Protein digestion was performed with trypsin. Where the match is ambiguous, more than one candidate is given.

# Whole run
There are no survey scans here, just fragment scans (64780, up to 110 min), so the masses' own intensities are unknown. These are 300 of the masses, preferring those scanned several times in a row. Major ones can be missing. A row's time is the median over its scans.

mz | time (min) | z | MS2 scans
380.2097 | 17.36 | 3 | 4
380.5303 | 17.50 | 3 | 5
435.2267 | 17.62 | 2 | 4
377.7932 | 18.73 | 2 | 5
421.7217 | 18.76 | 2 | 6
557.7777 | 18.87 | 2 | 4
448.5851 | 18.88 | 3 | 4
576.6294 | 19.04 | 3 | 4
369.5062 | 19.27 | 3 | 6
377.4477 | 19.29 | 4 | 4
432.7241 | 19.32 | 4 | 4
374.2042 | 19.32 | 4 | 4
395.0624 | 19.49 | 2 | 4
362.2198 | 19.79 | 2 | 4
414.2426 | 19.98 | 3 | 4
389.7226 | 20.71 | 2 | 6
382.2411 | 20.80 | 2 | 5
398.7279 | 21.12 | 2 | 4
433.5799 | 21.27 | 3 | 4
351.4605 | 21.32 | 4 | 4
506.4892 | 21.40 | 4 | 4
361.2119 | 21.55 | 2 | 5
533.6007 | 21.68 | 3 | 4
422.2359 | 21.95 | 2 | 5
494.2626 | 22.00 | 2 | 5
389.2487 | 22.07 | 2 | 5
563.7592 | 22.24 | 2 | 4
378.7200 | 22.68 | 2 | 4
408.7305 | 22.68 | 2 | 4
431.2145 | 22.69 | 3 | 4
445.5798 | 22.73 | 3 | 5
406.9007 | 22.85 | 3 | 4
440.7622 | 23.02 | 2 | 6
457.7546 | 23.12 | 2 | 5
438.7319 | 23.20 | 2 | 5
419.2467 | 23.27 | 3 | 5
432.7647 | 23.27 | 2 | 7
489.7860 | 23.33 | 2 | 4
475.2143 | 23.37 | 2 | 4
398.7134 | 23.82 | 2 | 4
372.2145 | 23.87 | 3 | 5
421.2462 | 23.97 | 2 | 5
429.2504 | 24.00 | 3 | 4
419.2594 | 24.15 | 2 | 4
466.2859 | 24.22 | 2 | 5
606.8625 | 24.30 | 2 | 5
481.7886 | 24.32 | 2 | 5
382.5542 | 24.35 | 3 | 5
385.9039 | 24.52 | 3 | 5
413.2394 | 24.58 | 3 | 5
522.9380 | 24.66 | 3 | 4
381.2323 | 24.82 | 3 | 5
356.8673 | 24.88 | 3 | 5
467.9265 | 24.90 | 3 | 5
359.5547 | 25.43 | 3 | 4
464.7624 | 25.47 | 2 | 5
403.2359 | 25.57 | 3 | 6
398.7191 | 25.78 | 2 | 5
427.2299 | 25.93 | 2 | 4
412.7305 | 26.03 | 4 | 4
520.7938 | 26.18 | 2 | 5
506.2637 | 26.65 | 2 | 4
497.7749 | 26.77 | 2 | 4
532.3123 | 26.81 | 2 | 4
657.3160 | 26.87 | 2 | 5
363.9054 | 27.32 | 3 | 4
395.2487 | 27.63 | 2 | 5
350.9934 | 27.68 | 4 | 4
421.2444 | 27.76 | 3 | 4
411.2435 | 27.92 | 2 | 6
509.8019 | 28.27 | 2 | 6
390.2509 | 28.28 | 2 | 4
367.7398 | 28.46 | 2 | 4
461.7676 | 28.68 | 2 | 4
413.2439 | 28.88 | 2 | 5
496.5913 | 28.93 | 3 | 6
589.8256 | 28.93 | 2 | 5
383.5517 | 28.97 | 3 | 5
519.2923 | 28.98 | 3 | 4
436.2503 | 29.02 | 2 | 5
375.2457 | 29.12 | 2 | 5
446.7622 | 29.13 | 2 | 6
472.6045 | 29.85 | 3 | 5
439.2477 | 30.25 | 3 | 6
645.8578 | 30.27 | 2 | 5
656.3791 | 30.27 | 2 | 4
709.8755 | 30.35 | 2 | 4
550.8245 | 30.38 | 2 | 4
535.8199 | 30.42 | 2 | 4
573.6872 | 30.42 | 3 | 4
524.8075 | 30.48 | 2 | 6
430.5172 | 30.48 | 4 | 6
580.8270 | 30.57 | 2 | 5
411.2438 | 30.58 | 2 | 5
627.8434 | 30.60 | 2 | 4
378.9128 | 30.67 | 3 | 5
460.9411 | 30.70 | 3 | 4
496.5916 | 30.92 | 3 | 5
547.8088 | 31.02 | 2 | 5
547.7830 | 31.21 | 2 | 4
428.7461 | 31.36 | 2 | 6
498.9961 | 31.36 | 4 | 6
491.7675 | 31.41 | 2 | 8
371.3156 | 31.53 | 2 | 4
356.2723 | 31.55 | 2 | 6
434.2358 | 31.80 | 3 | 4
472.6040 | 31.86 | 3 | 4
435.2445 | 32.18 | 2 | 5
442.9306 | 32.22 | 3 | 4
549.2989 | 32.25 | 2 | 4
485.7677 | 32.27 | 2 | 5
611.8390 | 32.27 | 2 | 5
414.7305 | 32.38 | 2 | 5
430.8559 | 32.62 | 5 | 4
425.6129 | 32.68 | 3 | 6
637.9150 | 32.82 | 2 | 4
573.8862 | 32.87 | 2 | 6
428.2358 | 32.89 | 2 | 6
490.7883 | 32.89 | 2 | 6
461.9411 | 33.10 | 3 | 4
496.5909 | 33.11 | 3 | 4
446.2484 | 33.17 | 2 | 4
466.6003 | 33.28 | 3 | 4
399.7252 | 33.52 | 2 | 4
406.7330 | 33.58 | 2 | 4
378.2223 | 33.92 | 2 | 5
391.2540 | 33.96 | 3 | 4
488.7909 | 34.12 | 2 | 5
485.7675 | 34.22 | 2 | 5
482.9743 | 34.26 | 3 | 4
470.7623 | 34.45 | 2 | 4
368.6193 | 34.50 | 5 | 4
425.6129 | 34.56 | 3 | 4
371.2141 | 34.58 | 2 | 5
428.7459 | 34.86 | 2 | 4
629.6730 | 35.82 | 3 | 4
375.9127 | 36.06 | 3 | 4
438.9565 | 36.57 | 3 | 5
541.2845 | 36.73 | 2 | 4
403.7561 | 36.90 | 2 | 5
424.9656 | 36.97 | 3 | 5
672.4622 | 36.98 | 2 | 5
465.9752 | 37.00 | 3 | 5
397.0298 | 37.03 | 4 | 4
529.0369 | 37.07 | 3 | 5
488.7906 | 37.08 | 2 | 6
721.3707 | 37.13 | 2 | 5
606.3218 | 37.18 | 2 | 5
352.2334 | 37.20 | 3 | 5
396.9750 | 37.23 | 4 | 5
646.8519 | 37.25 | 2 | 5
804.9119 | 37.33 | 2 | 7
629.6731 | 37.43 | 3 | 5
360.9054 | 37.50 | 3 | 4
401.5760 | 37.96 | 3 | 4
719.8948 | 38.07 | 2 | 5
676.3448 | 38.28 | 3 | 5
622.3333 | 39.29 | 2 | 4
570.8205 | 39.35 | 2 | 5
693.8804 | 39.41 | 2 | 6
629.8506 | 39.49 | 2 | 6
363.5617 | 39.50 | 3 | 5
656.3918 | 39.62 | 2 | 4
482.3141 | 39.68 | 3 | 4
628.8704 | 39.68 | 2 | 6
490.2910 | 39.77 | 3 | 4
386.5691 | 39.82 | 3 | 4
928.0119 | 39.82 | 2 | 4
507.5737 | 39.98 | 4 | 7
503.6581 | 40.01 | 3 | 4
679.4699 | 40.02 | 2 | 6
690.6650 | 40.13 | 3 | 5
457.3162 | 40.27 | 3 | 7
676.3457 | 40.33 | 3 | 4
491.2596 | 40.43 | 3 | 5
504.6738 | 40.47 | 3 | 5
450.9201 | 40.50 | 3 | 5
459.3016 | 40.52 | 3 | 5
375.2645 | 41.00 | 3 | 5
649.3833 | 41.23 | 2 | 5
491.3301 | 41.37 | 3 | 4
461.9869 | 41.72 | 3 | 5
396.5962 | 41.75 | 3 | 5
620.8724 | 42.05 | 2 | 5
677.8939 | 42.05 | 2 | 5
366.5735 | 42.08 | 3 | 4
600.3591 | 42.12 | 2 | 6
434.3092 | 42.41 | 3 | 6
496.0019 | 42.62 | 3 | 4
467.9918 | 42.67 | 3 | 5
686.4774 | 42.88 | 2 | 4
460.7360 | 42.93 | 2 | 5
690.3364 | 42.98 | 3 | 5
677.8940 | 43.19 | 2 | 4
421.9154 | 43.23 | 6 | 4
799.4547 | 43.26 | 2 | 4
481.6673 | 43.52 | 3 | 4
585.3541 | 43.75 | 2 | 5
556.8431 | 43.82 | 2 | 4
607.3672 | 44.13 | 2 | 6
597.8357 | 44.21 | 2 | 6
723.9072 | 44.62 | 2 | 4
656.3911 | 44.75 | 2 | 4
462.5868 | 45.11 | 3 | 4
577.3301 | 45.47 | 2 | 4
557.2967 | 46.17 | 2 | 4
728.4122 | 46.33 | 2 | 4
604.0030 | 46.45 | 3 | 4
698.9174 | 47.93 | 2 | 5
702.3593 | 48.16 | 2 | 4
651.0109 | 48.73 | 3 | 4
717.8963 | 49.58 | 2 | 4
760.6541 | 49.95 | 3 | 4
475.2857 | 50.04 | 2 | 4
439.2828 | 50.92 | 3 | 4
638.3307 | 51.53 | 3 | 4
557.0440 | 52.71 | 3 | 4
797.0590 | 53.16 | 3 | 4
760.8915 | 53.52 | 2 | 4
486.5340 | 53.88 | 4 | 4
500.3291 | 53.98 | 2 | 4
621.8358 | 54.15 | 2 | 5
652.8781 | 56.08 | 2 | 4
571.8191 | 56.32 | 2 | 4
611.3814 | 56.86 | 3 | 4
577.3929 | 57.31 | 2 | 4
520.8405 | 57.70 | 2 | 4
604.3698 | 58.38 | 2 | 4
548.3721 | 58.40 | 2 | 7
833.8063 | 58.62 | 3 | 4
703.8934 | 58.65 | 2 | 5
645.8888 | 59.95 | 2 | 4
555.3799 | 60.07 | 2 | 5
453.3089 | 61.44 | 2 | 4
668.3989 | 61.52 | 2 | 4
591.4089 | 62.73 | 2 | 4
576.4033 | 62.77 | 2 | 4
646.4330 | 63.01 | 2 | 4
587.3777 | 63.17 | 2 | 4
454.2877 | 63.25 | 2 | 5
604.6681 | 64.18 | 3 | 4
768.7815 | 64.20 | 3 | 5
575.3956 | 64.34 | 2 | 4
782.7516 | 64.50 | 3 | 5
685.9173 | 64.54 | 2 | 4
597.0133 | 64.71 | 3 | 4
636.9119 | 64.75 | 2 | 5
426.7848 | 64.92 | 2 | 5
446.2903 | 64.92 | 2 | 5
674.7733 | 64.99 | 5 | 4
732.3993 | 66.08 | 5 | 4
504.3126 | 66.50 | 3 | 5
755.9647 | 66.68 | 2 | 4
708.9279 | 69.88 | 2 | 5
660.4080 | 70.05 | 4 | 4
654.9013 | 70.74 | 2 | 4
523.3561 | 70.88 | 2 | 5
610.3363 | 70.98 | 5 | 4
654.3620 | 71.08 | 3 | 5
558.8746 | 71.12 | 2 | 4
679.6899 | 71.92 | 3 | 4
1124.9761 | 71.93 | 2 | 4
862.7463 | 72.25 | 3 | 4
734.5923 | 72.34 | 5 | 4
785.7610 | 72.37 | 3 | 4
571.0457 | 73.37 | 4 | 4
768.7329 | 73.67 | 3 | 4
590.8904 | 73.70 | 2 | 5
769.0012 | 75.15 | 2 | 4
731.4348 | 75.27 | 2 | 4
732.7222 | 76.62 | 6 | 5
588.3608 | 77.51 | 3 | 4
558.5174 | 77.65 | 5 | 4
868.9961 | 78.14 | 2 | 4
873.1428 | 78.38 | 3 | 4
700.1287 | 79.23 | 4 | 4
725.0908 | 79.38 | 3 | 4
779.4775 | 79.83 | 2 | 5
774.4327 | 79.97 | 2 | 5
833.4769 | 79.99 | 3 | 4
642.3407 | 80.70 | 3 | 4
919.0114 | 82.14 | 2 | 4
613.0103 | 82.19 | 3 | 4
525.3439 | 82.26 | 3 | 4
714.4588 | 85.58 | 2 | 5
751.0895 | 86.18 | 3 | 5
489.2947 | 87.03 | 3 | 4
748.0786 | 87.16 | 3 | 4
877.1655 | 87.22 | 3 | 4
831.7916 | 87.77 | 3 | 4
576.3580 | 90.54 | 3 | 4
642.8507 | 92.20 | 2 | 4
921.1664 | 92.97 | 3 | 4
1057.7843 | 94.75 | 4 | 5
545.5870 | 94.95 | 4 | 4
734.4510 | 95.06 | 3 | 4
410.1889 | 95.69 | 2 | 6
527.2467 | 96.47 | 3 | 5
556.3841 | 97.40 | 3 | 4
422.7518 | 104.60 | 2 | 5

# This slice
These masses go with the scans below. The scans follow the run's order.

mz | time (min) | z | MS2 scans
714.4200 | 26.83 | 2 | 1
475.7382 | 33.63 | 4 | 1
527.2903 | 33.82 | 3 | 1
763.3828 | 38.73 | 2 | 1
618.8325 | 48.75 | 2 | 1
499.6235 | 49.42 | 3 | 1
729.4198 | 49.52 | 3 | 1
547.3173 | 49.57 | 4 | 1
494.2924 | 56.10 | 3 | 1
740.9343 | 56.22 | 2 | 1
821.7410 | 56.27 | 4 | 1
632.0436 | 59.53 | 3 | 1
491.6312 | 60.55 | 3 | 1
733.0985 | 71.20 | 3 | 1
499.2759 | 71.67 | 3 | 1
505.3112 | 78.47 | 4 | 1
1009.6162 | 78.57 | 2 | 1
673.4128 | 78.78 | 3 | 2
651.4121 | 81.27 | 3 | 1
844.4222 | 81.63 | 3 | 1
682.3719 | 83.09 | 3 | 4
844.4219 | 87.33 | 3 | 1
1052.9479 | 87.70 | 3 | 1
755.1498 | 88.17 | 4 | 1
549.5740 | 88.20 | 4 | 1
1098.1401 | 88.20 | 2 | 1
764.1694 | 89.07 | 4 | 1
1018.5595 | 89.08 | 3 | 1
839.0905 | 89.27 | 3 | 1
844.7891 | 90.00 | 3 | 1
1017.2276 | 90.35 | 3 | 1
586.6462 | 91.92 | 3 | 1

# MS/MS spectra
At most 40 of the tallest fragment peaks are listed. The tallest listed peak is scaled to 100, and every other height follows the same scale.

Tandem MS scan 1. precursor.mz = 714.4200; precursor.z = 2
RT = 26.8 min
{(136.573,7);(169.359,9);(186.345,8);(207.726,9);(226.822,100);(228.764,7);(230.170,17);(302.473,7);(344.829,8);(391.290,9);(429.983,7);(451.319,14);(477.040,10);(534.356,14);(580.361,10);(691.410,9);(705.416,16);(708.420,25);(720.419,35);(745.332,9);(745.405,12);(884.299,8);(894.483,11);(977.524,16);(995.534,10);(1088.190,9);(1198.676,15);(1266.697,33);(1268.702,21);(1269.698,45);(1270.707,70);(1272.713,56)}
Potential peptides:
1) TK(tmtpro)ADQEK(tmtpro) - 95%
Matched peaks:
* 451.319 = y1
* 534.356 = b2
* 580.361 = y2
* 705.416 = precursor-H2O^2+
* 708.420 = y3
* 720.419 = b4
* 894.483 = y5
* 977.524 = b6

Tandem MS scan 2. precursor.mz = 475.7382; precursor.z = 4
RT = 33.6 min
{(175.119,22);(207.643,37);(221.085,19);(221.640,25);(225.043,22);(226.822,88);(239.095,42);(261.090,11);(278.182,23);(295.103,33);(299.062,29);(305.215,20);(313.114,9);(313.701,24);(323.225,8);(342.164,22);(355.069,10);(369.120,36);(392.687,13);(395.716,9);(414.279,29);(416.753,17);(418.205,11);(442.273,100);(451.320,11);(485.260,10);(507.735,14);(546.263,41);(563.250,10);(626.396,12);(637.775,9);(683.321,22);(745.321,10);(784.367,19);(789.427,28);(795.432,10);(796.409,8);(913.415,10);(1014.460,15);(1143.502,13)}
Potential peptides:
1) (tmtpro)-HLAMETETHQQDR - 99%
Matched peaks:
* 175.119 = y1
* 221.640 = b1^2+
* 261.090 = internal-ME
* 278.182 = b2^2+
* 305.215 = intact tag
* 313.701 = b3^2+
* 342.164 = y5^2+
* 392.687 = y6^2+
* 414.279 = a1
* 418.205 = y3
* 442.273 = b1
* 485.260 = b6-H2O^2+
* 507.735 = y8^2+
* 546.263 = y4
* 563.250 = y9-H2O^2+
* 626.396 = b3
* 637.775 = y10^2+
* 683.321 = y5
* 784.367 = y6
* 913.415 = y7
* 1014.460 = y8
* 1143.502 = y9

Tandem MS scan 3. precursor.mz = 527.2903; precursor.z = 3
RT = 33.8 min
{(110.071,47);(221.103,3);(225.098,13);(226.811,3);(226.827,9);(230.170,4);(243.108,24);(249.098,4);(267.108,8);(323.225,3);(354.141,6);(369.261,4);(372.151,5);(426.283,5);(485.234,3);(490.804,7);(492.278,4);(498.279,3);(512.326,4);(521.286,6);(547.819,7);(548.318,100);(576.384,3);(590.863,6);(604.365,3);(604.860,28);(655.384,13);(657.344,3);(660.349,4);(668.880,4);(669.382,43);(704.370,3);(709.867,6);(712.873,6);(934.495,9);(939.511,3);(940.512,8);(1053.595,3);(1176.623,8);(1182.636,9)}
Potential peptides:
1) (tmtpro)-K(tmtpro)NEDIEHS - 99%
Matched peaks:
* 110.071 = imm. H
* 225.098 = y2-H2O
* 243.108 = y2
* 249.098 = internal-EH-H2O
* 267.108 = internal-EH
* 354.141 = y3-H2O
* 369.261 = b1^2+
* 372.151 = y3
* 426.283 = b2^2+
* 485.234 = y4
* 490.804 = b3^2+
* 521.286 = precursor-H2O^3+
* 548.318 = b4^2+
* 604.860 = b5^2+
* 669.382 = b6^2+

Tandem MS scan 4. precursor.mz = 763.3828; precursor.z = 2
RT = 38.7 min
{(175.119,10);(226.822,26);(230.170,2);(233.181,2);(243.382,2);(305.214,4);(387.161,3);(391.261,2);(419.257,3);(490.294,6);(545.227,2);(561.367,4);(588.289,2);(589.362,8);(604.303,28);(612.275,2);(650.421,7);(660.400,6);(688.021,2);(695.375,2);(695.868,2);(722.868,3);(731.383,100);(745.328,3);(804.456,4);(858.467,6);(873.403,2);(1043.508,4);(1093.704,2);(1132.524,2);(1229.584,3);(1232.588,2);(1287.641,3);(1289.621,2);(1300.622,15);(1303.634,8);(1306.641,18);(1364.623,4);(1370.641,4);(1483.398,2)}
Potential peptides:
1) (tmtpro)-NAVAM(ox)DSLNDR - 99%
Matched peaks:
* 175.119 = y1
* 305.214 = intact tag
* 387.161 = y3-NH3
* 391.261 = a1
* 419.257 = b1
* 490.294 = b2
* 561.367 = a3
* 589.362 = b3
* 604.303 = y5
* 660.400 = b4
* 731.383 = precursor-CH4SO^2+
* 858.467 = b6-CH4SO
* 873.403 = y8-CH4SO
* 1043.508 = y10-CH4SO
* 1287.641 = b10-CH4SO

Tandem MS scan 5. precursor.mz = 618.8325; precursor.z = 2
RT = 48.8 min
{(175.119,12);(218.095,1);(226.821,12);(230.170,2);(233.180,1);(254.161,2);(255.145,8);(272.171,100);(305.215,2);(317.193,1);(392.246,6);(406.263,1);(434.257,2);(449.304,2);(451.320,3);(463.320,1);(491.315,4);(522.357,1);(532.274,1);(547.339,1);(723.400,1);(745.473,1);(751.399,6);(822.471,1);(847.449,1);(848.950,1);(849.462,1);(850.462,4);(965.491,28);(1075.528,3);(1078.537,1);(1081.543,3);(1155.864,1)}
Potential peptides:
1) (tmtpro)-SVEMVDPR - 85%
Matched peaks:
* 175.119 = y1
* 254.161 = y2-H2O
* 255.145 = y2-NH3
* 272.171 = y2
* 305.215 = intact tag
* 392.246 = b1
* 463.320 = a2
* 491.315 = b2
* 723.400 = a4
* 751.399 = b4
* 822.471 = a5
* 850.462 = b5
* 965.491 = b6

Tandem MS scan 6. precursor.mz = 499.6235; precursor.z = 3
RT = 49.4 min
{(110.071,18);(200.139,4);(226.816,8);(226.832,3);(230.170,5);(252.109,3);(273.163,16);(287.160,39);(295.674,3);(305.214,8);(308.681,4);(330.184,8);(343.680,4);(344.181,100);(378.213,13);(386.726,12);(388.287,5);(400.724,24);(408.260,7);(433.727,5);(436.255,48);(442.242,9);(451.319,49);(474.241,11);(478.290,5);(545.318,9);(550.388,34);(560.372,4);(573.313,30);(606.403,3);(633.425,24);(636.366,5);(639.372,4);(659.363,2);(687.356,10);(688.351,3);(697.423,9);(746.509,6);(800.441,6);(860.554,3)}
Potential peptides:
1) (tmtpro)-MHNLM(ox)VK(tmtpro) - 99%
Matched peaks:
* 110.071 = imm. H
* 252.109 = internal-HN
* 287.160 = b2^2+
* 305.214 = intact tag
* 344.181 = b3^2+
* 400.724 = b4^2+
* 408.260 = a1
* 436.255 = b1
* 451.319 = y1
* 474.241 = b5^2+
* 478.290 = precursor-CH4SO^3+
* 545.318 = a2
* 550.388 = y2
* 573.313 = b2
* 633.425 = y3-CH4SO
* 659.363 = a3
* 687.356 = b3
* 697.423 = y3
* 746.509 = y4-CH4SO
* 800.441 = b4
* 860.554 = y5-CH4SO

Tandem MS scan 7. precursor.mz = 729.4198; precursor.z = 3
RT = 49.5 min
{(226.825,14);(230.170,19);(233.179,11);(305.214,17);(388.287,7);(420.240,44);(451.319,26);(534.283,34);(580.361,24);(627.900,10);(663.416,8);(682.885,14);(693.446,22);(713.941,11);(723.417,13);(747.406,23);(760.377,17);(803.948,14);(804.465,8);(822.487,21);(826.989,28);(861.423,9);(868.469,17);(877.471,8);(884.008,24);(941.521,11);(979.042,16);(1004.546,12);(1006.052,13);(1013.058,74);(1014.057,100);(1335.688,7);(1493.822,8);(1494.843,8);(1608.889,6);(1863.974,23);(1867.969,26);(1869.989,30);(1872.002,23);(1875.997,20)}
Potential peptides:
1) (tmtpro)-DNPETAK(tmtpro)EIEK(tmtpro) - 99%
Matched peaks:
* 305.214 = intact tag
* 420.240 = b1
* 451.319 = y1
* 534.283 = b2
* 580.361 = y2
* 627.900 = y5^2+
* 663.416 = y6^2+
* 682.885 = b7^2+
* 693.446 = y3
* 713.941 = y7^2+
* 723.417 = precursor-H2O^3+
* 747.406 = b8^2+
* 760.377 = b4
* 803.948 = b9^2+
* 822.487 = y4
* 826.989 = y9^2+
* 861.423 = b5
* 868.469 = b10^2+
* 884.008 = y10^2+

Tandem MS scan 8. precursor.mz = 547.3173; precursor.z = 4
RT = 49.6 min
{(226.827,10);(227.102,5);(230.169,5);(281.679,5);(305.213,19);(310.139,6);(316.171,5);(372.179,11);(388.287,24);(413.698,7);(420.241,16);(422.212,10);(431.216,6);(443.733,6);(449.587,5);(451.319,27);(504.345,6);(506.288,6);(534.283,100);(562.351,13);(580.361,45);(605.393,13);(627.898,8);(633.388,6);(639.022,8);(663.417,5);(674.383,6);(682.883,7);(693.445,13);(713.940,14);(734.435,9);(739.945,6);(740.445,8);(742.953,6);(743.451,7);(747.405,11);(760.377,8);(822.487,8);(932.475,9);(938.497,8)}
Same neutral mass as scan 7, at another charge and at about the same time. Recurring here: scan 7's b8^2+, y1, y2, y3, y4, y5^2+, y6^2+ and y7^2+.
Potential peptides:
1) (tmtpro)-DNPETAK(tmtpro)EIEK(tmtpro) - 99%
Matched peaks:
* 227.102 = internal-PE
* 281.679 = y2-H2O^2+
* 305.213 = intact tag
* 372.179 = internal-EIE
* 420.241 = b1
* 451.319 = y1
* 504.345 = internal-AK(tmtpro)
* 506.288 = a2
* 534.283 = b2
* 562.351 = y2-H2O
* 580.361 = y2
* 605.393 = internal-TAK(tmtpro)
* 627.898 = y5^2+
* 633.388 = internal-AK(tmtpro)E
* 663.417 = y6^2+
* 682.883 = b7^2+
* 693.445 = y3
* 713.940 = y7^2+
* 734.435 = internal-ETAK(tmtpro)
* 747.405 = b8^2+
* 760.377 = b4
* 822.487 = y4

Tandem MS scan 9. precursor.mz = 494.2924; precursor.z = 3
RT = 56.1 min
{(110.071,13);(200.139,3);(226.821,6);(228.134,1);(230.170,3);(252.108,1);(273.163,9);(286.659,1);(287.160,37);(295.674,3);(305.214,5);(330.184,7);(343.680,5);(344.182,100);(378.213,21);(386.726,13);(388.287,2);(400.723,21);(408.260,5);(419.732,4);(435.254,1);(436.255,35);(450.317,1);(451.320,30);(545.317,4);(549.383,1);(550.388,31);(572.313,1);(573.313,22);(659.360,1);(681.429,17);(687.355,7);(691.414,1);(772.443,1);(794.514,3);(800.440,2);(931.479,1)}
Against scan 6, the neutral mass is about 15.99 Da lighter. The peaks in common include scan 6's b2, b2^2+, b3, b3^2+, b4, b4^2+, y1 and y2. Moved by the same mass: that scan's y3 to 681.429.
Potential peptides:
1) (tmtpro)-MHNLMVK(tmtpro) - 99%
Matched peaks:
* 110.071 = imm. H
* 200.139 = internal-NL-CO
* 228.134 = internal-NL
* 252.108 = internal-HN
* 287.160 = b2^2+
* 305.214 = intact tag
* 344.182 = b3^2+
* 400.723 = b4^2+
* 408.260 = a1
* 436.255 = b1
* 451.320 = y1
* 545.317 = a2
* 550.388 = y2
* 573.313 = b2
* 659.360 = a3
* 681.429 = y3
* 687.355 = b3
* 772.443 = a4
* 794.514 = y4
* 800.440 = b4
* 931.479 = b5

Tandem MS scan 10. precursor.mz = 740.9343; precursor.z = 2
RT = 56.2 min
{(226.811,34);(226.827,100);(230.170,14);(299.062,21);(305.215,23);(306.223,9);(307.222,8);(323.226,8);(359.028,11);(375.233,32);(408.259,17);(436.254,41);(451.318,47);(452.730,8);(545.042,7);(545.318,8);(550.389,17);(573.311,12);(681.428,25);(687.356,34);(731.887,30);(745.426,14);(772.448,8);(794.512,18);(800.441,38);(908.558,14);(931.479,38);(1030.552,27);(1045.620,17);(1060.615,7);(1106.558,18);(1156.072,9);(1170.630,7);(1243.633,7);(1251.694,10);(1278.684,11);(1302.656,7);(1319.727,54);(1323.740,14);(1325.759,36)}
Same neutral mass as scan 9, in a different charge state and at about the same time. The peaks in common include that scan's b2, b3, b4, b5, y1, y2, y3 and y4.
Potential peptides:
1) (tmtpro)-MHNLMVK(tmtpro) - 99%
Matched peaks:
* 305.215 = intact tag
* 408.259 = a1
* 436.254 = b1
* 451.318 = y1
* 545.318 = a2
* 550.389 = y2
* 573.311 = b2
* 681.428 = y3
* 687.356 = b3
* 772.448 = a4
* 794.512 = y4
* 800.441 = b4
* 908.558 = y5
* 931.479 = b5
* 1030.552 = b6
* 1045.620 = y6

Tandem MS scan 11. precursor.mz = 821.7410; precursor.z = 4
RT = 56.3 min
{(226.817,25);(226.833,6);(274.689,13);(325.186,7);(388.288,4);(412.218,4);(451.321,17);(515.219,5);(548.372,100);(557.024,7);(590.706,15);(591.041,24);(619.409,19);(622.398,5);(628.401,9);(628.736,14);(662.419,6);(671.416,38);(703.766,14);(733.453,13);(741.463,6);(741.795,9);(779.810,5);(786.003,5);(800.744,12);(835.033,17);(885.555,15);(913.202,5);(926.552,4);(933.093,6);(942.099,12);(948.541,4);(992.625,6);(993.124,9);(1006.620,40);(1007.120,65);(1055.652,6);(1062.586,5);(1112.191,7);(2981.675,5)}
Potential peptides:
1) (tmtpro)-K(tmtpro)GK(tmtpro)ANTGVTLEPINSQNAPK(tmtpro) - 99%
Matched peaks:
* 274.689 = y2^2+
* 325.186 = internal-PIN
* 412.218 = internal-PINS
* 451.321 = y1
* 548.372 = y2
* 557.024 = b8^3+
* 590.706 = b9^3+
* 591.041 = b9^3+ M+1
* 619.409 = y3
* 628.401 = b10^3+
* 628.736 = b10^3+ M+1
* 671.416 = b11^3+
* 703.766 = b12^3+
* 733.453 = y4
* 741.463 = b13^3+
* 741.795 = b13^3+ M+1
* 835.033 = b8^2+
* 885.555 = b9^2+
* 933.093 = b10-H2O^2+
* 942.099 = b10^2+
* 948.541 = y6
* 1006.620 = b11^2+
* 1007.120 = b11^2+ M+1
* 1062.586 = y7

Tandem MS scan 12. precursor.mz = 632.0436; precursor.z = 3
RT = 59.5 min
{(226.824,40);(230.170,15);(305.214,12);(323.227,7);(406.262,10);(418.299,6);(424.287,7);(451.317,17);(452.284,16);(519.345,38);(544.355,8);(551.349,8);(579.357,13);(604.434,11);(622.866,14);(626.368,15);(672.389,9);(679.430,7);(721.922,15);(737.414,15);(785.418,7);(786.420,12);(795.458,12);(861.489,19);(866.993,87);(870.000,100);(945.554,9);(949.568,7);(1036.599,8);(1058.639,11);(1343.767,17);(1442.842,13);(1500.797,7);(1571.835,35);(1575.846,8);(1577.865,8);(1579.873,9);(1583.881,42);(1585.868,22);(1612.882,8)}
Potential peptides:
1) (tmtpro)-FVGEVLSHNK(tmtpro)R - 99%
Matched peaks:
* 305.214 = intact tag
* 424.287 = a1
* 452.284 = b1
* 551.349 = b2
* 579.357 = y7^2+
* 626.368 = precursor-NH3^3+
* 672.389 = y9^2+
* 721.922 = y10^2+
* 737.414 = b4
* 945.554 = y5
* 949.568 = b6
* 1036.599 = b7
* 1058.639 = y6
* 1343.767 = y9
* 1442.842 = y10

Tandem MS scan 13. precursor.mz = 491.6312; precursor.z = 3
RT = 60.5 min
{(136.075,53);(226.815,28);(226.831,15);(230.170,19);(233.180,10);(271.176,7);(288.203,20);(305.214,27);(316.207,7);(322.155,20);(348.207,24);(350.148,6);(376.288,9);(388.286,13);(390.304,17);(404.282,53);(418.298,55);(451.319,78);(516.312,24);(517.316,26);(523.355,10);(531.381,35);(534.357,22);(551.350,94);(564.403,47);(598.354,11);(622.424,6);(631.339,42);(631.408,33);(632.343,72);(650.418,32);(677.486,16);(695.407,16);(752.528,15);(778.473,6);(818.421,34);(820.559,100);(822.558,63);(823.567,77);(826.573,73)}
Potential peptides:
1) (tmtpro)-VFVQPM(ox)K(tmtpro) - 99%
Matched peaks:
* 305.214 = intact tag
* 316.207 = y3-CH4SO^2+
* 348.207 = y3^2+
* 376.288 = a1
* 404.282 = b1
* 451.319 = y1
* 523.355 = a2
* 534.357 = y2-CH4SO
* 551.350 = b2
* 598.354 = y2
* 622.424 = a3
* 631.408 = y3-CH4SO
* 650.418 = b3
* 695.407 = y3
* 778.473 = b4

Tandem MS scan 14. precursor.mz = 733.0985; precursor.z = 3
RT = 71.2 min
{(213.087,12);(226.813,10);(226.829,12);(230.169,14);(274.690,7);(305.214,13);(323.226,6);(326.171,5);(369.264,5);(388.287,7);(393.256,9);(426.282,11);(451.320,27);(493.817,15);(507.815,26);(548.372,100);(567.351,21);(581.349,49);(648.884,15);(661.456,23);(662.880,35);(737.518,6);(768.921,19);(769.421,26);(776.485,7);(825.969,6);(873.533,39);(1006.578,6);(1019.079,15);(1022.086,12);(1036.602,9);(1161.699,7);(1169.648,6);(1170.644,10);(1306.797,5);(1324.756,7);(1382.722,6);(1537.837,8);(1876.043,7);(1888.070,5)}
Potential peptides:
1) (tmtpro)-K(tmtpro)NYFYPDLPK(tmtpro) - 99%
Matched peaks:
* 213.087 = internal-PD
* 274.690 = y2^2+
* 305.214 = intact tag
* 326.171 = internal-PDL
* 369.264 = b1^2+
* 426.282 = b2^2+
* 451.320 = y1
* 507.815 = b3^2+
* 548.372 = y2
* 581.349 = b4^2+
* 661.456 = y3
* 662.880 = b5^2+
* 737.518 = b1
* 768.921 = b7^2+
* 769.421 = b7^2+ M+1
* 776.485 = y4
* 873.533 = y5
* 1036.602 = y6
* 1161.699 = b4
* 1324.756 = b5

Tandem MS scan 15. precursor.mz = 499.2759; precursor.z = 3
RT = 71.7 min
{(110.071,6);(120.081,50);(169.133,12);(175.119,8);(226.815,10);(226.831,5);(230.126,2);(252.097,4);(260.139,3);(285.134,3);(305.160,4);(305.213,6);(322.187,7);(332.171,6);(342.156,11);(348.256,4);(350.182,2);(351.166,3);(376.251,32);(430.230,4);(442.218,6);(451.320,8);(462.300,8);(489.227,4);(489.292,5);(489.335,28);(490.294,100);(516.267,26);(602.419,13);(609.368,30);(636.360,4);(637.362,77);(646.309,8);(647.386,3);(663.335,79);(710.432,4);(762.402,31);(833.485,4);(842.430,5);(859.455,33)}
Potential peptides:
1) (tmtpro)-ANFPVFGHFR - 99%
Matched peaks:
* 110.071 = imm. H
* 120.081 = imm. F
* 175.119 = y1
* 230.126 = y3^2+
* 285.134 = internal-HF
* 305.160 = y2-NH3
* 305.213 = intact tag
* 322.187 = y2
* 332.171 = y5^2+
* 342.156 = internal-FGH
* 348.256 = a1
* 376.251 = b1
* 430.230 = y7^2+
* 442.218 = y3-NH3
* 462.300 = a2
* 489.227 = internal-FGHF
* 490.294 = b2
* 516.267 = y4
* 609.368 = a3
* 637.362 = b3
* 646.309 = y5-NH3
* 663.335 = y5
* 762.402 = y6
* 833.485 = b5
* 842.430 = y7-NH3
* 859.455 = y7

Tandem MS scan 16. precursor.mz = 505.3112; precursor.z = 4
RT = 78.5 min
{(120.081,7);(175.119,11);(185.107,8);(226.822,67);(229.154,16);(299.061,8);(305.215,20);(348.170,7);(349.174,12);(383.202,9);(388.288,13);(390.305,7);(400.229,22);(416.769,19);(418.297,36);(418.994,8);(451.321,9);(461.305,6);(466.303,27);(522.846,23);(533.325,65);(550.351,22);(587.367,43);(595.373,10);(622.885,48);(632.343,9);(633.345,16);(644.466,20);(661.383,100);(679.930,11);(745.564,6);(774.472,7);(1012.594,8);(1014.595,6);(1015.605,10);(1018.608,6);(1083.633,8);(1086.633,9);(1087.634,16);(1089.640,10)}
Potential peptides:
1) (tmtpro)-LDQLAEIVK(tmtpro)PQR - 99%
Matched peaks:
* 175.119 = y1
* 305.215 = intact tag
* 383.202 = y3-NH3
* 390.305 = a1
* 400.229 = y3
* 416.769 = y4^2+
* 418.297 = b1
* 466.303 = y5^2+
* 522.846 = y6^2+
* 533.325 = b2
* 587.367 = y7^2+
* 622.885 = y8^2+
* 661.383 = b3
* 774.472 = b4
* 1087.634 = b7

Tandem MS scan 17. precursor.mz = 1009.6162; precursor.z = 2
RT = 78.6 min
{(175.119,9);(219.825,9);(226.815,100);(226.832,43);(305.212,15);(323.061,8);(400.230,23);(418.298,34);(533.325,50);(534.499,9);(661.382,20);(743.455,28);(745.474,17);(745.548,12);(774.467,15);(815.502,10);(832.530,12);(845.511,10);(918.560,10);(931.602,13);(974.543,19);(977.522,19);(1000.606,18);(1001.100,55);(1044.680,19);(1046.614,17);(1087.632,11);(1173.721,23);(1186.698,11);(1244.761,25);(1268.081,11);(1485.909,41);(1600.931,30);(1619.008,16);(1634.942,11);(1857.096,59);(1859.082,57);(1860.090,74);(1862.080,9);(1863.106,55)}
The same neutral mass as scan 16, in a different charge state and at about the same time. The peaks in common include that scan's b1, b2, b3, b4, b7, y1 and y3.
Potential peptides:
1) (tmtpro)-LDQLAEIVK(tmtpro)PQR - 99%
Matched peaks:
* 175.119 = y1
* 305.212 = intact tag
* 400.230 = y3
* 418.298 = b1
* 533.325 = b2
* 661.382 = b3
* 743.455 = y10^2+
* 774.467 = b4
* 815.502 = y4-NH3
* 832.530 = y4
* 845.511 = b5
* 931.602 = y5
* 974.543 = b6
* 1000.606 = precursor-H2O^2+
* 1001.100 = precursor-NH3^2+
* 1044.680 = y6
* 1087.632 = b7
* 1173.721 = y7
* 1186.698 = b8
* 1244.761 = y8
* 1485.909 = y10
* 1600.931 = y11
* 1619.008 = b9

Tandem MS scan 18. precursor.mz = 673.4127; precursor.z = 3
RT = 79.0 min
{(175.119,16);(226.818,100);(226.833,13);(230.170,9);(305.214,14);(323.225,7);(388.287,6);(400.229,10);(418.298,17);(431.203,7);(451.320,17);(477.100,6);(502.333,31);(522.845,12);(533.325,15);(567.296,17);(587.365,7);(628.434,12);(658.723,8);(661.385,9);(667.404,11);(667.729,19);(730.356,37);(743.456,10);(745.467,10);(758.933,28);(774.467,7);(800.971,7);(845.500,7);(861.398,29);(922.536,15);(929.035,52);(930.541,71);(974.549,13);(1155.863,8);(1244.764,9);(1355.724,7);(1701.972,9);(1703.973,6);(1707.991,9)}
The same neutral mass as scan 16, at another charge and at about the same time. Recurring here: that scan's b1, b2, b3, b4, y1, y3, y6^2+ and y7^2+.
Potential peptides:
1) (tmtpro)-LDQLAEIVK(tmtpro)PQR - 99%
Matched peaks:
* 175.119 = y1
* 305.214 = intact tag
* 400.229 = y3
* 418.298 = b1
* 522.845 = y6^2+
* 533.325 = b2
* 587.365 = y7^2+
* 661.385 = b3
* 667.404 = precursor-H2O^3+
* 743.456 = y10^2+
* 774.467 = b4
* 800.971 = y11^2+
* 845.500 = b5
* 974.549 = b6
* 1244.764 = y8

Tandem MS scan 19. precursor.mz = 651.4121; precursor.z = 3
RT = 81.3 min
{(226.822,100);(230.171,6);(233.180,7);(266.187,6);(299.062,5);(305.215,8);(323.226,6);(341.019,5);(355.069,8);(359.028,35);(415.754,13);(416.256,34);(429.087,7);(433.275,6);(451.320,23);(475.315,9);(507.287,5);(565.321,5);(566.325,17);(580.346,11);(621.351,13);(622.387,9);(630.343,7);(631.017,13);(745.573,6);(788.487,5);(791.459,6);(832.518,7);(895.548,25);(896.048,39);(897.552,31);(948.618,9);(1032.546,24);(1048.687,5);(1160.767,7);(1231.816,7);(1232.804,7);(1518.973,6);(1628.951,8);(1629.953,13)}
Potential peptides:
1) (tmtpro)-QSTVALVVEK(tmtpro)LR via the M+1 peak - 85%
Matched peaks:
* 305.215 = intact tag
* 433.275 = b1
* 621.351 = b3
* 791.459 = b5
* 832.518 = b10^2+
* 948.618 = y5
* 1160.767 = y7
* 1231.816 = y8
* 1518.973 = y11

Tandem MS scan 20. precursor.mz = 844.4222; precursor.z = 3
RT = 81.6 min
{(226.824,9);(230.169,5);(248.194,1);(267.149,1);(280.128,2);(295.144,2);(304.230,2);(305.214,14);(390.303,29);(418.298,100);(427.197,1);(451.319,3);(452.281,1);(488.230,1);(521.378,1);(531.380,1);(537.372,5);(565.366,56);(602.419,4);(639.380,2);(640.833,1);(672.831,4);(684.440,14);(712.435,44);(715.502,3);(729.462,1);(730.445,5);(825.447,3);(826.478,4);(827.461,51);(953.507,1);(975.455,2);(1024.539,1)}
Potential peptides:
1) (tmtpro)-FNM(ox)FDLANAYAQGEGMK(tmtpro) - 90%
Matched peaks:
* 305.214 = intact tag
* 451.319 = y1
* 452.281 = b1
* 639.380 = y3
* 825.447 = y5
* 953.507 = y6
* 975.455 = b5
* 1024.539 = y7

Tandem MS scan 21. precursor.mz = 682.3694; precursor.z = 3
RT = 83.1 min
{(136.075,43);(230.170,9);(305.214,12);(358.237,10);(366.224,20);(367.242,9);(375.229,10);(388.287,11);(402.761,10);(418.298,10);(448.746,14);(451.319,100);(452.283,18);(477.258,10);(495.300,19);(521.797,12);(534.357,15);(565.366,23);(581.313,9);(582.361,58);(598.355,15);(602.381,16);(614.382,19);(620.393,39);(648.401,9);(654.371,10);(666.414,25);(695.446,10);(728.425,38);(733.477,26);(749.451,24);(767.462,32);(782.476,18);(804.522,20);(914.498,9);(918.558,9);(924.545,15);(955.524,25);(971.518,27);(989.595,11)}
Potential peptides:
1) (tmtpro)-FLTTM(ox)GYESLMK(tmtpro) - 99%
Matched peaks:
* 136.075 = imm. Y
* 305.214 = intact tag
* 451.319 = y1
* 452.283 = b1
* 565.366 = b2
* 582.361 = y2
* 648.401 = b3-H2O
* 666.414 = b3
* 695.446 = y3
* 749.451 = b4-H2O
* 767.462 = b4
* 782.476 = y4
* 914.498 = b5
* 971.518 = b6

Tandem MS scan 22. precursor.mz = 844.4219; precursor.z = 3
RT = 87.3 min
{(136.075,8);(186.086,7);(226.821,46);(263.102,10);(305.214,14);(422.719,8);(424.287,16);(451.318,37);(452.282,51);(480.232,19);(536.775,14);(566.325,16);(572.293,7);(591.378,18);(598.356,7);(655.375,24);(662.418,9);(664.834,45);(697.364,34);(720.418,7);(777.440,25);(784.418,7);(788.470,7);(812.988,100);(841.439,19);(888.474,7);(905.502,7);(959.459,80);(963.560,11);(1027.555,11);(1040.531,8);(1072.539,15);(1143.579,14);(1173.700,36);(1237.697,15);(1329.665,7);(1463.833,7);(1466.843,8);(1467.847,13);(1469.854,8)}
Potential peptides:
1) (tmtpro)-FNMFDLANAYAQGEGM(ox)K(tmtpro) - 99%
Matched peaks:
* 136.075 = imm. Y
* 186.086 = internal-AN
* 263.102 = internal-FD
* 305.214 = intact tag
* 424.287 = a1
* 451.318 = y1
* 452.282 = b1
* 566.325 = b2
* 591.378 = y3-CH4SO
* 598.356 = y2
* 655.375 = y3
* 697.364 = b3
* 720.418 = y4-CH4SO
* 777.440 = y5-CH4SO
* 784.418 = y4
* 841.439 = y5
* 905.502 = y6-CH4SO
* 959.459 = b5
* 1040.531 = y7
* 1072.539 = b6
* 1143.579 = b7

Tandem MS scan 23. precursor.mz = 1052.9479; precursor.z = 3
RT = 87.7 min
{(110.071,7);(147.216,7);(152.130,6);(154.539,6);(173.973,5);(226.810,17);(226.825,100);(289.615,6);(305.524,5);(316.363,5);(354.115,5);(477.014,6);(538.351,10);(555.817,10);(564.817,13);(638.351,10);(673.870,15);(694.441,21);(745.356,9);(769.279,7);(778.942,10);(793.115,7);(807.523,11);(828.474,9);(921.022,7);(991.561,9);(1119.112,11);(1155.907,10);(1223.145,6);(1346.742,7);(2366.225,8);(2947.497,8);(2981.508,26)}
Potential peptides:
1) (tmtpro)-SIGGLGTTHFAPIVNAPEVAILGVSK(tmtpro) - 90%
Matched peaks:
* 110.071 = imm. H
* 538.351 = y2
* 555.817 = b9-H2O^2+
* 564.817 = b9^2+
* 638.351 = b10^2+
* 673.870 = b11^2+
* 694.441 = y4
* 778.942 = b13^2+
* 807.523 = y5
* 828.474 = b14^2+
* 921.022 = b16^2+
* 991.561 = b8
* 1119.112 = b20^2+
* 1346.742 = b11

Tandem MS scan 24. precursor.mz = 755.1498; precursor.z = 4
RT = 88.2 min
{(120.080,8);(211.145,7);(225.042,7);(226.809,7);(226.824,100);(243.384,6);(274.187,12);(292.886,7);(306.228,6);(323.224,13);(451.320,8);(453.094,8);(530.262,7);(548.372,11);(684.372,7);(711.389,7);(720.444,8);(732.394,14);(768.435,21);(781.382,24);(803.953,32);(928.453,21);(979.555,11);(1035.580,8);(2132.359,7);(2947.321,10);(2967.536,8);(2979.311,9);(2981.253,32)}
Potential peptides: no confident match

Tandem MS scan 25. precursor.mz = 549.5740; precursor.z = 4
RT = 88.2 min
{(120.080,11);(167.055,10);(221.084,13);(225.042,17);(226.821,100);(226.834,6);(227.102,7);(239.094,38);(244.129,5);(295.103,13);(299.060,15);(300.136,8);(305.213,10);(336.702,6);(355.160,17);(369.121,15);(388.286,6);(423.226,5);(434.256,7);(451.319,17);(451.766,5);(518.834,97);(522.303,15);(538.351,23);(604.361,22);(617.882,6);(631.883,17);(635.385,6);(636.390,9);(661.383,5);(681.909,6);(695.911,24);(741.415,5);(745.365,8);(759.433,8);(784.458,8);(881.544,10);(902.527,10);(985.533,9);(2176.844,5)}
Potential peptides:
1) (tmtpro)-EVAIANPMALPFVSK(tmtpro) - 90%
Matched peaks:
* 120.080 = imm. F
* 305.213 = intact tag
* 434.256 = b1
* 451.319 = y1
* 538.351 = y2
* 604.361 = b3
* 881.544 = y5
* 902.527 = b6

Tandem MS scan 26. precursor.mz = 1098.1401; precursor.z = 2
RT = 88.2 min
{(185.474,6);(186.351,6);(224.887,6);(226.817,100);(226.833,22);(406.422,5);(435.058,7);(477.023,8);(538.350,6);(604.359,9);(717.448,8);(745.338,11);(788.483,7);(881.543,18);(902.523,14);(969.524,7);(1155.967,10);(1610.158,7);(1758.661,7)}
The same neutral mass as scan 25, in a different charge state and at about the same time. Recurring here: that scan's b3, b6, y2 and y5.
Potential peptides:
1) (tmtpro)-EVAIANPMALPFVSK(tmtpro) - 90%
Matched peaks:
* 538.350 = y2
* 604.359 = b3
* 717.448 = b4
* 788.483 = b5
* 881.543 = y5
* 902.523 = b6

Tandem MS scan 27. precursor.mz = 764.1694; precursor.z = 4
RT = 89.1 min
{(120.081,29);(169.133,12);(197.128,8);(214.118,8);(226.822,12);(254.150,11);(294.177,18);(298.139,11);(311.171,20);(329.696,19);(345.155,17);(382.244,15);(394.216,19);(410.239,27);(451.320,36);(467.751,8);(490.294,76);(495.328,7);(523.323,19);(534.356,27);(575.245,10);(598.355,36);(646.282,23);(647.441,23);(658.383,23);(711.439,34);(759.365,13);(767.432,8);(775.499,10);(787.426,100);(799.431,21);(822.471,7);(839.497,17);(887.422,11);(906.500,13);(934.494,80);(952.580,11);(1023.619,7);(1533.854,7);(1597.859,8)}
Potential peptides:
1) (tmtpro)-GQPAEFPVGGVIPGW(kyn)TEALQLM(ox)K(tmtpro) - 85%
Matched peaks:
* 120.081 = imm. F
* 169.133 = internal-PV-CO
* 197.128 = internal-PV
* 214.118 = internal-VGG
* 254.150 = internal-PVG
* 298.139 = internal-PAE
* 311.171 = internal-PVGG
* 345.155 = internal-PGW(kyn)
* 410.239 = internal-PVGGV
* 451.320 = y1
* 490.294 = b2
* 523.323 = internal-PVGGVI
* 534.356 = y2-CH4SO
* 575.245 = internal-PGW(kyn)TE
* 598.355 = y2
* 646.282 = internal-PGW(kyn)TEA
* 647.441 = y3-CH4SO
* 658.383 = b4
* 711.439 = y3
* 767.432 = y11-CH4SO^2+
* 775.499 = y4-CH4SO
* 787.426 = b5
* 799.431 = y11^2+
* 822.471 = y4-NH3
* 839.497 = y4
* 906.500 = a6
* 934.494 = b6
* 952.580 = y5
* 1023.619 = y6
* 1533.854 = y11-CH4SO
* 1597.859 = y11

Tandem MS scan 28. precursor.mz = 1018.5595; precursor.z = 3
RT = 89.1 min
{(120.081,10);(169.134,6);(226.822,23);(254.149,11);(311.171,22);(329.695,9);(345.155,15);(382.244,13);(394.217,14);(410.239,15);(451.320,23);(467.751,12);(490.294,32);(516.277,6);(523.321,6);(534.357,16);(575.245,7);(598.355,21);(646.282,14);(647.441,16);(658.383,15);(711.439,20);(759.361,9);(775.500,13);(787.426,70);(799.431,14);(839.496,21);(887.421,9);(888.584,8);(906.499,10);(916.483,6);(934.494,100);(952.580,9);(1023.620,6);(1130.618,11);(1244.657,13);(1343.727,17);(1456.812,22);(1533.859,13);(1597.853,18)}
The same neutral mass as scan 27, at another charge and at about the same time. Recurring here: that scan's y1, y2, y3, y4, y5, y6, y11 and y11^2+.
Potential peptides:
1) (tmtpro)-GQPAEFPVGGVIPGW(kyn)TEALQLM(ox)K(tmtpro) - 85%
Matched peaks:
* 120.081 = imm. F
* 254.149 = internal-PVG
* 311.171 = internal-PVGG
* 345.155 = internal-PGW(kyn)
* 410.239 = internal-PVGGV
* 451.320 = y1
* 490.294 = b2
* 523.321 = internal-PVGGVI
* 534.357 = y2-CH4SO
* 575.245 = internal-PGW(kyn)TE
* 598.355 = y2
* 646.282 = internal-PGW(kyn)TEA
* 647.441 = y3-CH4SO
* 658.383 = b4
* 711.439 = y3
* 775.500 = y4-CH4SO
* 787.426 = b5
* 799.431 = y11^2+
* 839.496 = y4
* 888.584 = y5-CH4SO
* 906.499 = a6
* 916.483 = b6-H2O
* 934.494 = b6
* 952.580 = y5
* 1023.620 = y6
* 1130.618 = b8
* 1244.657 = b10
* 1343.727 = b11
* 1456.812 = b12
* 1533.859 = y11-CH4SO
* 1597.853 = y11

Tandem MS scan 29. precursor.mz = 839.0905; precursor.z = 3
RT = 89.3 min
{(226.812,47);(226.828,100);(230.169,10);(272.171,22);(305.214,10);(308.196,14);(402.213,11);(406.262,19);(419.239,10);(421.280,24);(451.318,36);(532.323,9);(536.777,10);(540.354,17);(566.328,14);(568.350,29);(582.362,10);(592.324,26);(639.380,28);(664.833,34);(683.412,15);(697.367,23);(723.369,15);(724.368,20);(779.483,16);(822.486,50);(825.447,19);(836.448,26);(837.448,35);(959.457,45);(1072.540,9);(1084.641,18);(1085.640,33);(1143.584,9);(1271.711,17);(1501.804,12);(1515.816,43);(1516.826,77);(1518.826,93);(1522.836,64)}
Against scan 22, this peptide measures about 15.99 Da lighter. Shared peaks include that scan's b2, b3, b5, b6, b7 and y1. Shifted by that mass: scan 22's y2 to 582.362, y3 to 639.380, y5 to 825.447.
Potential peptides:
1) (tmtpro)-FNMFDLANAYAQGEGMK(tmtpro) - 99%
Matched peaks:
* 305.214 = intact tag
* 451.318 = y1
* 566.328 = b2
* 582.362 = y2
* 639.380 = y3
* 697.367 = b3
* 825.447 = y5
* 959.457 = b5
* 1072.540 = b6
* 1143.584 = b7

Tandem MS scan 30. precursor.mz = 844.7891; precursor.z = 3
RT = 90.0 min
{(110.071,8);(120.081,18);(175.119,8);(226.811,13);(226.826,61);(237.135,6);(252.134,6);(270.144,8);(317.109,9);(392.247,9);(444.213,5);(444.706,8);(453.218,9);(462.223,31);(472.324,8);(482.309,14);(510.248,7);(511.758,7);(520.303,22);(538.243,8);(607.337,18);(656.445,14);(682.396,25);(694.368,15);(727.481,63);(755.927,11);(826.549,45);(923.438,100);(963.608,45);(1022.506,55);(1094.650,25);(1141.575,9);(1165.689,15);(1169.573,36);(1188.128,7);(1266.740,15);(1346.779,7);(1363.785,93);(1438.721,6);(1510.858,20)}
Potential peptides:
1) (tmtpro)-SQSSNDVFPTAMHVAALLALR - 99%
Matched peaks:
* 110.071 = imm. H
* 120.081 = imm. F
* 175.119 = y1
* 237.135 = internal-HV
* 252.134 = internal-PTA-H2O
* 270.144 = internal-PTA
* 317.109 = internal-SND
* 392.247 = b1
* 472.324 = y4
* 482.309 = y9^2+
* 520.303 = b2
* 538.243 = internal-PTAMH
* 607.337 = b3
* 656.445 = y6
* 682.396 = y13^2+
* 694.368 = b4
* 727.481 = y7
* 755.927 = y14^2+
* 826.549 = y8
* 923.438 = b6
* 963.608 = y9
* 1022.506 = b7
* 1094.650 = y10
* 1141.575 = a8
* 1165.689 = y11
* 1169.573 = b8
* 1266.740 = y12
* 1363.785 = y13
* 1438.721 = b11
* 1510.858 = y14

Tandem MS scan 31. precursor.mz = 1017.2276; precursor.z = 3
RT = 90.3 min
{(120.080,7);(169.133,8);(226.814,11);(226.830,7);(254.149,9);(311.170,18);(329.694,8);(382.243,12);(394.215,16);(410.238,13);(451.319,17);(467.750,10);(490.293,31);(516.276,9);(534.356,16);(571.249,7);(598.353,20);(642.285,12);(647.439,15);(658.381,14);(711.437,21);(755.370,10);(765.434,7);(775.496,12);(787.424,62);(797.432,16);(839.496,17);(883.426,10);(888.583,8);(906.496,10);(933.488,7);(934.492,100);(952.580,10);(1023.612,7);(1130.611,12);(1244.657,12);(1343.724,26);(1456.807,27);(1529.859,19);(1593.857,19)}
Compared with scan 27, this peptide measures about 3.99 Da lighter. Recurring here: that scan's b5, b6, y1, y2, y3, y4, y5 and y6. Moved by the same mass, divided by the ion's charge: that scan's y11 to 1593.857, y11^2+ to 797.432.
Potential peptides:
1) (tmtpro)-GQPAEFPVGGVIPGWTEALQLM(ox)K(tmtpro) - 99%
Matched peaks:
* 120.080 = imm. F
* 254.149 = internal-PVG
* 311.170 = internal-PVGG
* 410.238 = internal-PVGGV
* 451.319 = y1
* 490.293 = b2
* 534.356 = y2-CH4SO
* 571.249 = internal-PGWTE
* 598.353 = y2
* 642.285 = internal-PGWTEA
* 647.439 = y3-CH4SO
* 658.381 = b4
* 711.437 = y3
* 765.434 = y11-CH4SO^2+
* 775.496 = y4-CH4SO
* 787.424 = b5
* 797.432 = y11^2+
* 839.496 = y4
* 888.583 = y5-CH4SO
* 906.496 = a6
* 934.492 = b6
* 952.580 = y5
* 1023.612 = y6
* 1130.611 = b8
* 1244.657 = b10
* 1343.724 = b11
* 1456.807 = b12
* 1529.859 = y11-CH4SO
* 1593.857 = y11

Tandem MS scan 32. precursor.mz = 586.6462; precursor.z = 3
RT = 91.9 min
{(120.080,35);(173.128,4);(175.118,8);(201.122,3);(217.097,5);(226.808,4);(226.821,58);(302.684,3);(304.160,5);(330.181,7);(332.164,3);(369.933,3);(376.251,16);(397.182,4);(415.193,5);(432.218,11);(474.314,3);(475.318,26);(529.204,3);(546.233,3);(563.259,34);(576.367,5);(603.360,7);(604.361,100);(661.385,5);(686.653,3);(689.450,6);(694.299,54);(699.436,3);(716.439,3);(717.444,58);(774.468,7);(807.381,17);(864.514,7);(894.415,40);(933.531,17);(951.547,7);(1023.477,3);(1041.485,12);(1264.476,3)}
Potential peptides:
1) (tmtpro)-AVELFSLMMQER - 99%
Matched peaks:
* 120.080 = imm. F
* 173.128 = internal-SL-CO
* 175.118 = y1
* 201.122 = internal-SL
* 304.160 = y2
* 332.164 = internal-SLM
* 376.251 = b1
* 415.193 = y3-NH3
* 432.218 = y3
* 475.318 = b2
* 546.233 = y4-NH3
* 563.259 = y4
* 576.367 = a3
* 604.361 = b3
* 689.450 = a4
* 694.299 = y5
* 699.436 = b4-H2O
* 717.444 = b4
* 807.381 = y6
* 864.514 = b5
* 894.415 = y7
* 933.531 = b6-H2O
* 951.547 = b6
* 1023.477 = y8-H2O
* 1041.485 = y8

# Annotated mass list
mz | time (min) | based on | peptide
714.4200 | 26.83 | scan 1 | TK(tmtpro)ADQEK(tmtpro)
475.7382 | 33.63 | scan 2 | (tmtpro)-HLAMETETHQQDR
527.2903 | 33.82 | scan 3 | (tmtpro)-K(tmtpro)NEDIEHS
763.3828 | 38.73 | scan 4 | (tmtpro)-NAVAM(ox)DSLNDR
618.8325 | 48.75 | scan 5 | (tmtpro)-SVEMVDPR
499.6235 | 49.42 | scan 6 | (tmtpro)-MHNLM(ox)VK(tmtpro)
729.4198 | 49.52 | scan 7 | (tmtpro)-DNPETAK(tmtpro)EIEK(tmtpro)
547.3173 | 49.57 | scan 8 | (tmtpro)-DNPETAK(tmtpro)EIEK(tmtpro)
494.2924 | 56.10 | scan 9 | (tmtpro)-MHNLMVK(tmtpro)
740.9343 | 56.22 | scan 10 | (tmtpro)-MHNLMVK(tmtpro)
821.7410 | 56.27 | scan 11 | (tmtpro)-K(tmtpro)GK(tmtpro)ANTGVTLEPINSQNAPK(tmtpro)
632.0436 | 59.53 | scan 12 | (tmtpro)-FVGEVLSHNK(tmtpro)R
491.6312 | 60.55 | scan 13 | (tmtpro)-VFVQPM(ox)K(tmtpro)
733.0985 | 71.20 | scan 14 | (tmtpro)-K(tmtpro)NYFYPDLPK(tmtpro)
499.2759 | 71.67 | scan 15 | (tmtpro)-ANFPVFGHFR
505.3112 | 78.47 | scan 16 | (tmtpro)-LDQLAEIVK(tmtpro)PQR
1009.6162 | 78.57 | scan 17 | (tmtpro)-LDQLAEIVK(tmtpro)PQR
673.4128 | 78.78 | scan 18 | (tmtpro)-LDQLAEIVK(tmtpro)PQR
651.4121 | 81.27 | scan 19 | (tmtpro)-QSTVALVVEK(tmtpro)LR via the M+1 peak
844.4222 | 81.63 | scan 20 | (tmtpro)-FNM(ox)FDLANAYAQGEGMK(tmtpro)
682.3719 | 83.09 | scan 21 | (tmtpro)-FLTTM(ox)GYESLMK(tmtpro)
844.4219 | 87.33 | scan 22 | (tmtpro)-FNMFDLANAYAQGEGM(ox)K(tmtpro)
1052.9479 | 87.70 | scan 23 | (tmtpro)-SIGGLGTTHFAPIVNAPEVAILGVSK(tmtpro)
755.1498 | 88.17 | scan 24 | no label
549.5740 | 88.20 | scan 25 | (tmtpro)-EVAIANPMALPFVSK(tmtpro)
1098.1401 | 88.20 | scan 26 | (tmtpro)-EVAIANPMALPFVSK(tmtpro)
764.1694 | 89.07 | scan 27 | (tmtpro)-GQPAEFPVGGVIPGW(kyn)TEALQLM(ox)K(tmtpro)
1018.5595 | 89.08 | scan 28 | (tmtpro)-GQPAEFPVGGVIPGW(kyn)TEALQLM(ox)K(tmtpro)
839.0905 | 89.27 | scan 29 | (tmtpro)-FNMFDLANAYAQGEGMK(tmtpro)
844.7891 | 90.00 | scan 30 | (tmtpro)-SQSSNDVFPTAMHVAALLALR
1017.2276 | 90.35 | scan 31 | (tmtpro)-GQPAEFPVGGVIPGWTEALQLM(ox)K(tmtpro)
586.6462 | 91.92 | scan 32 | (tmtpro)-AVELFSLMMQER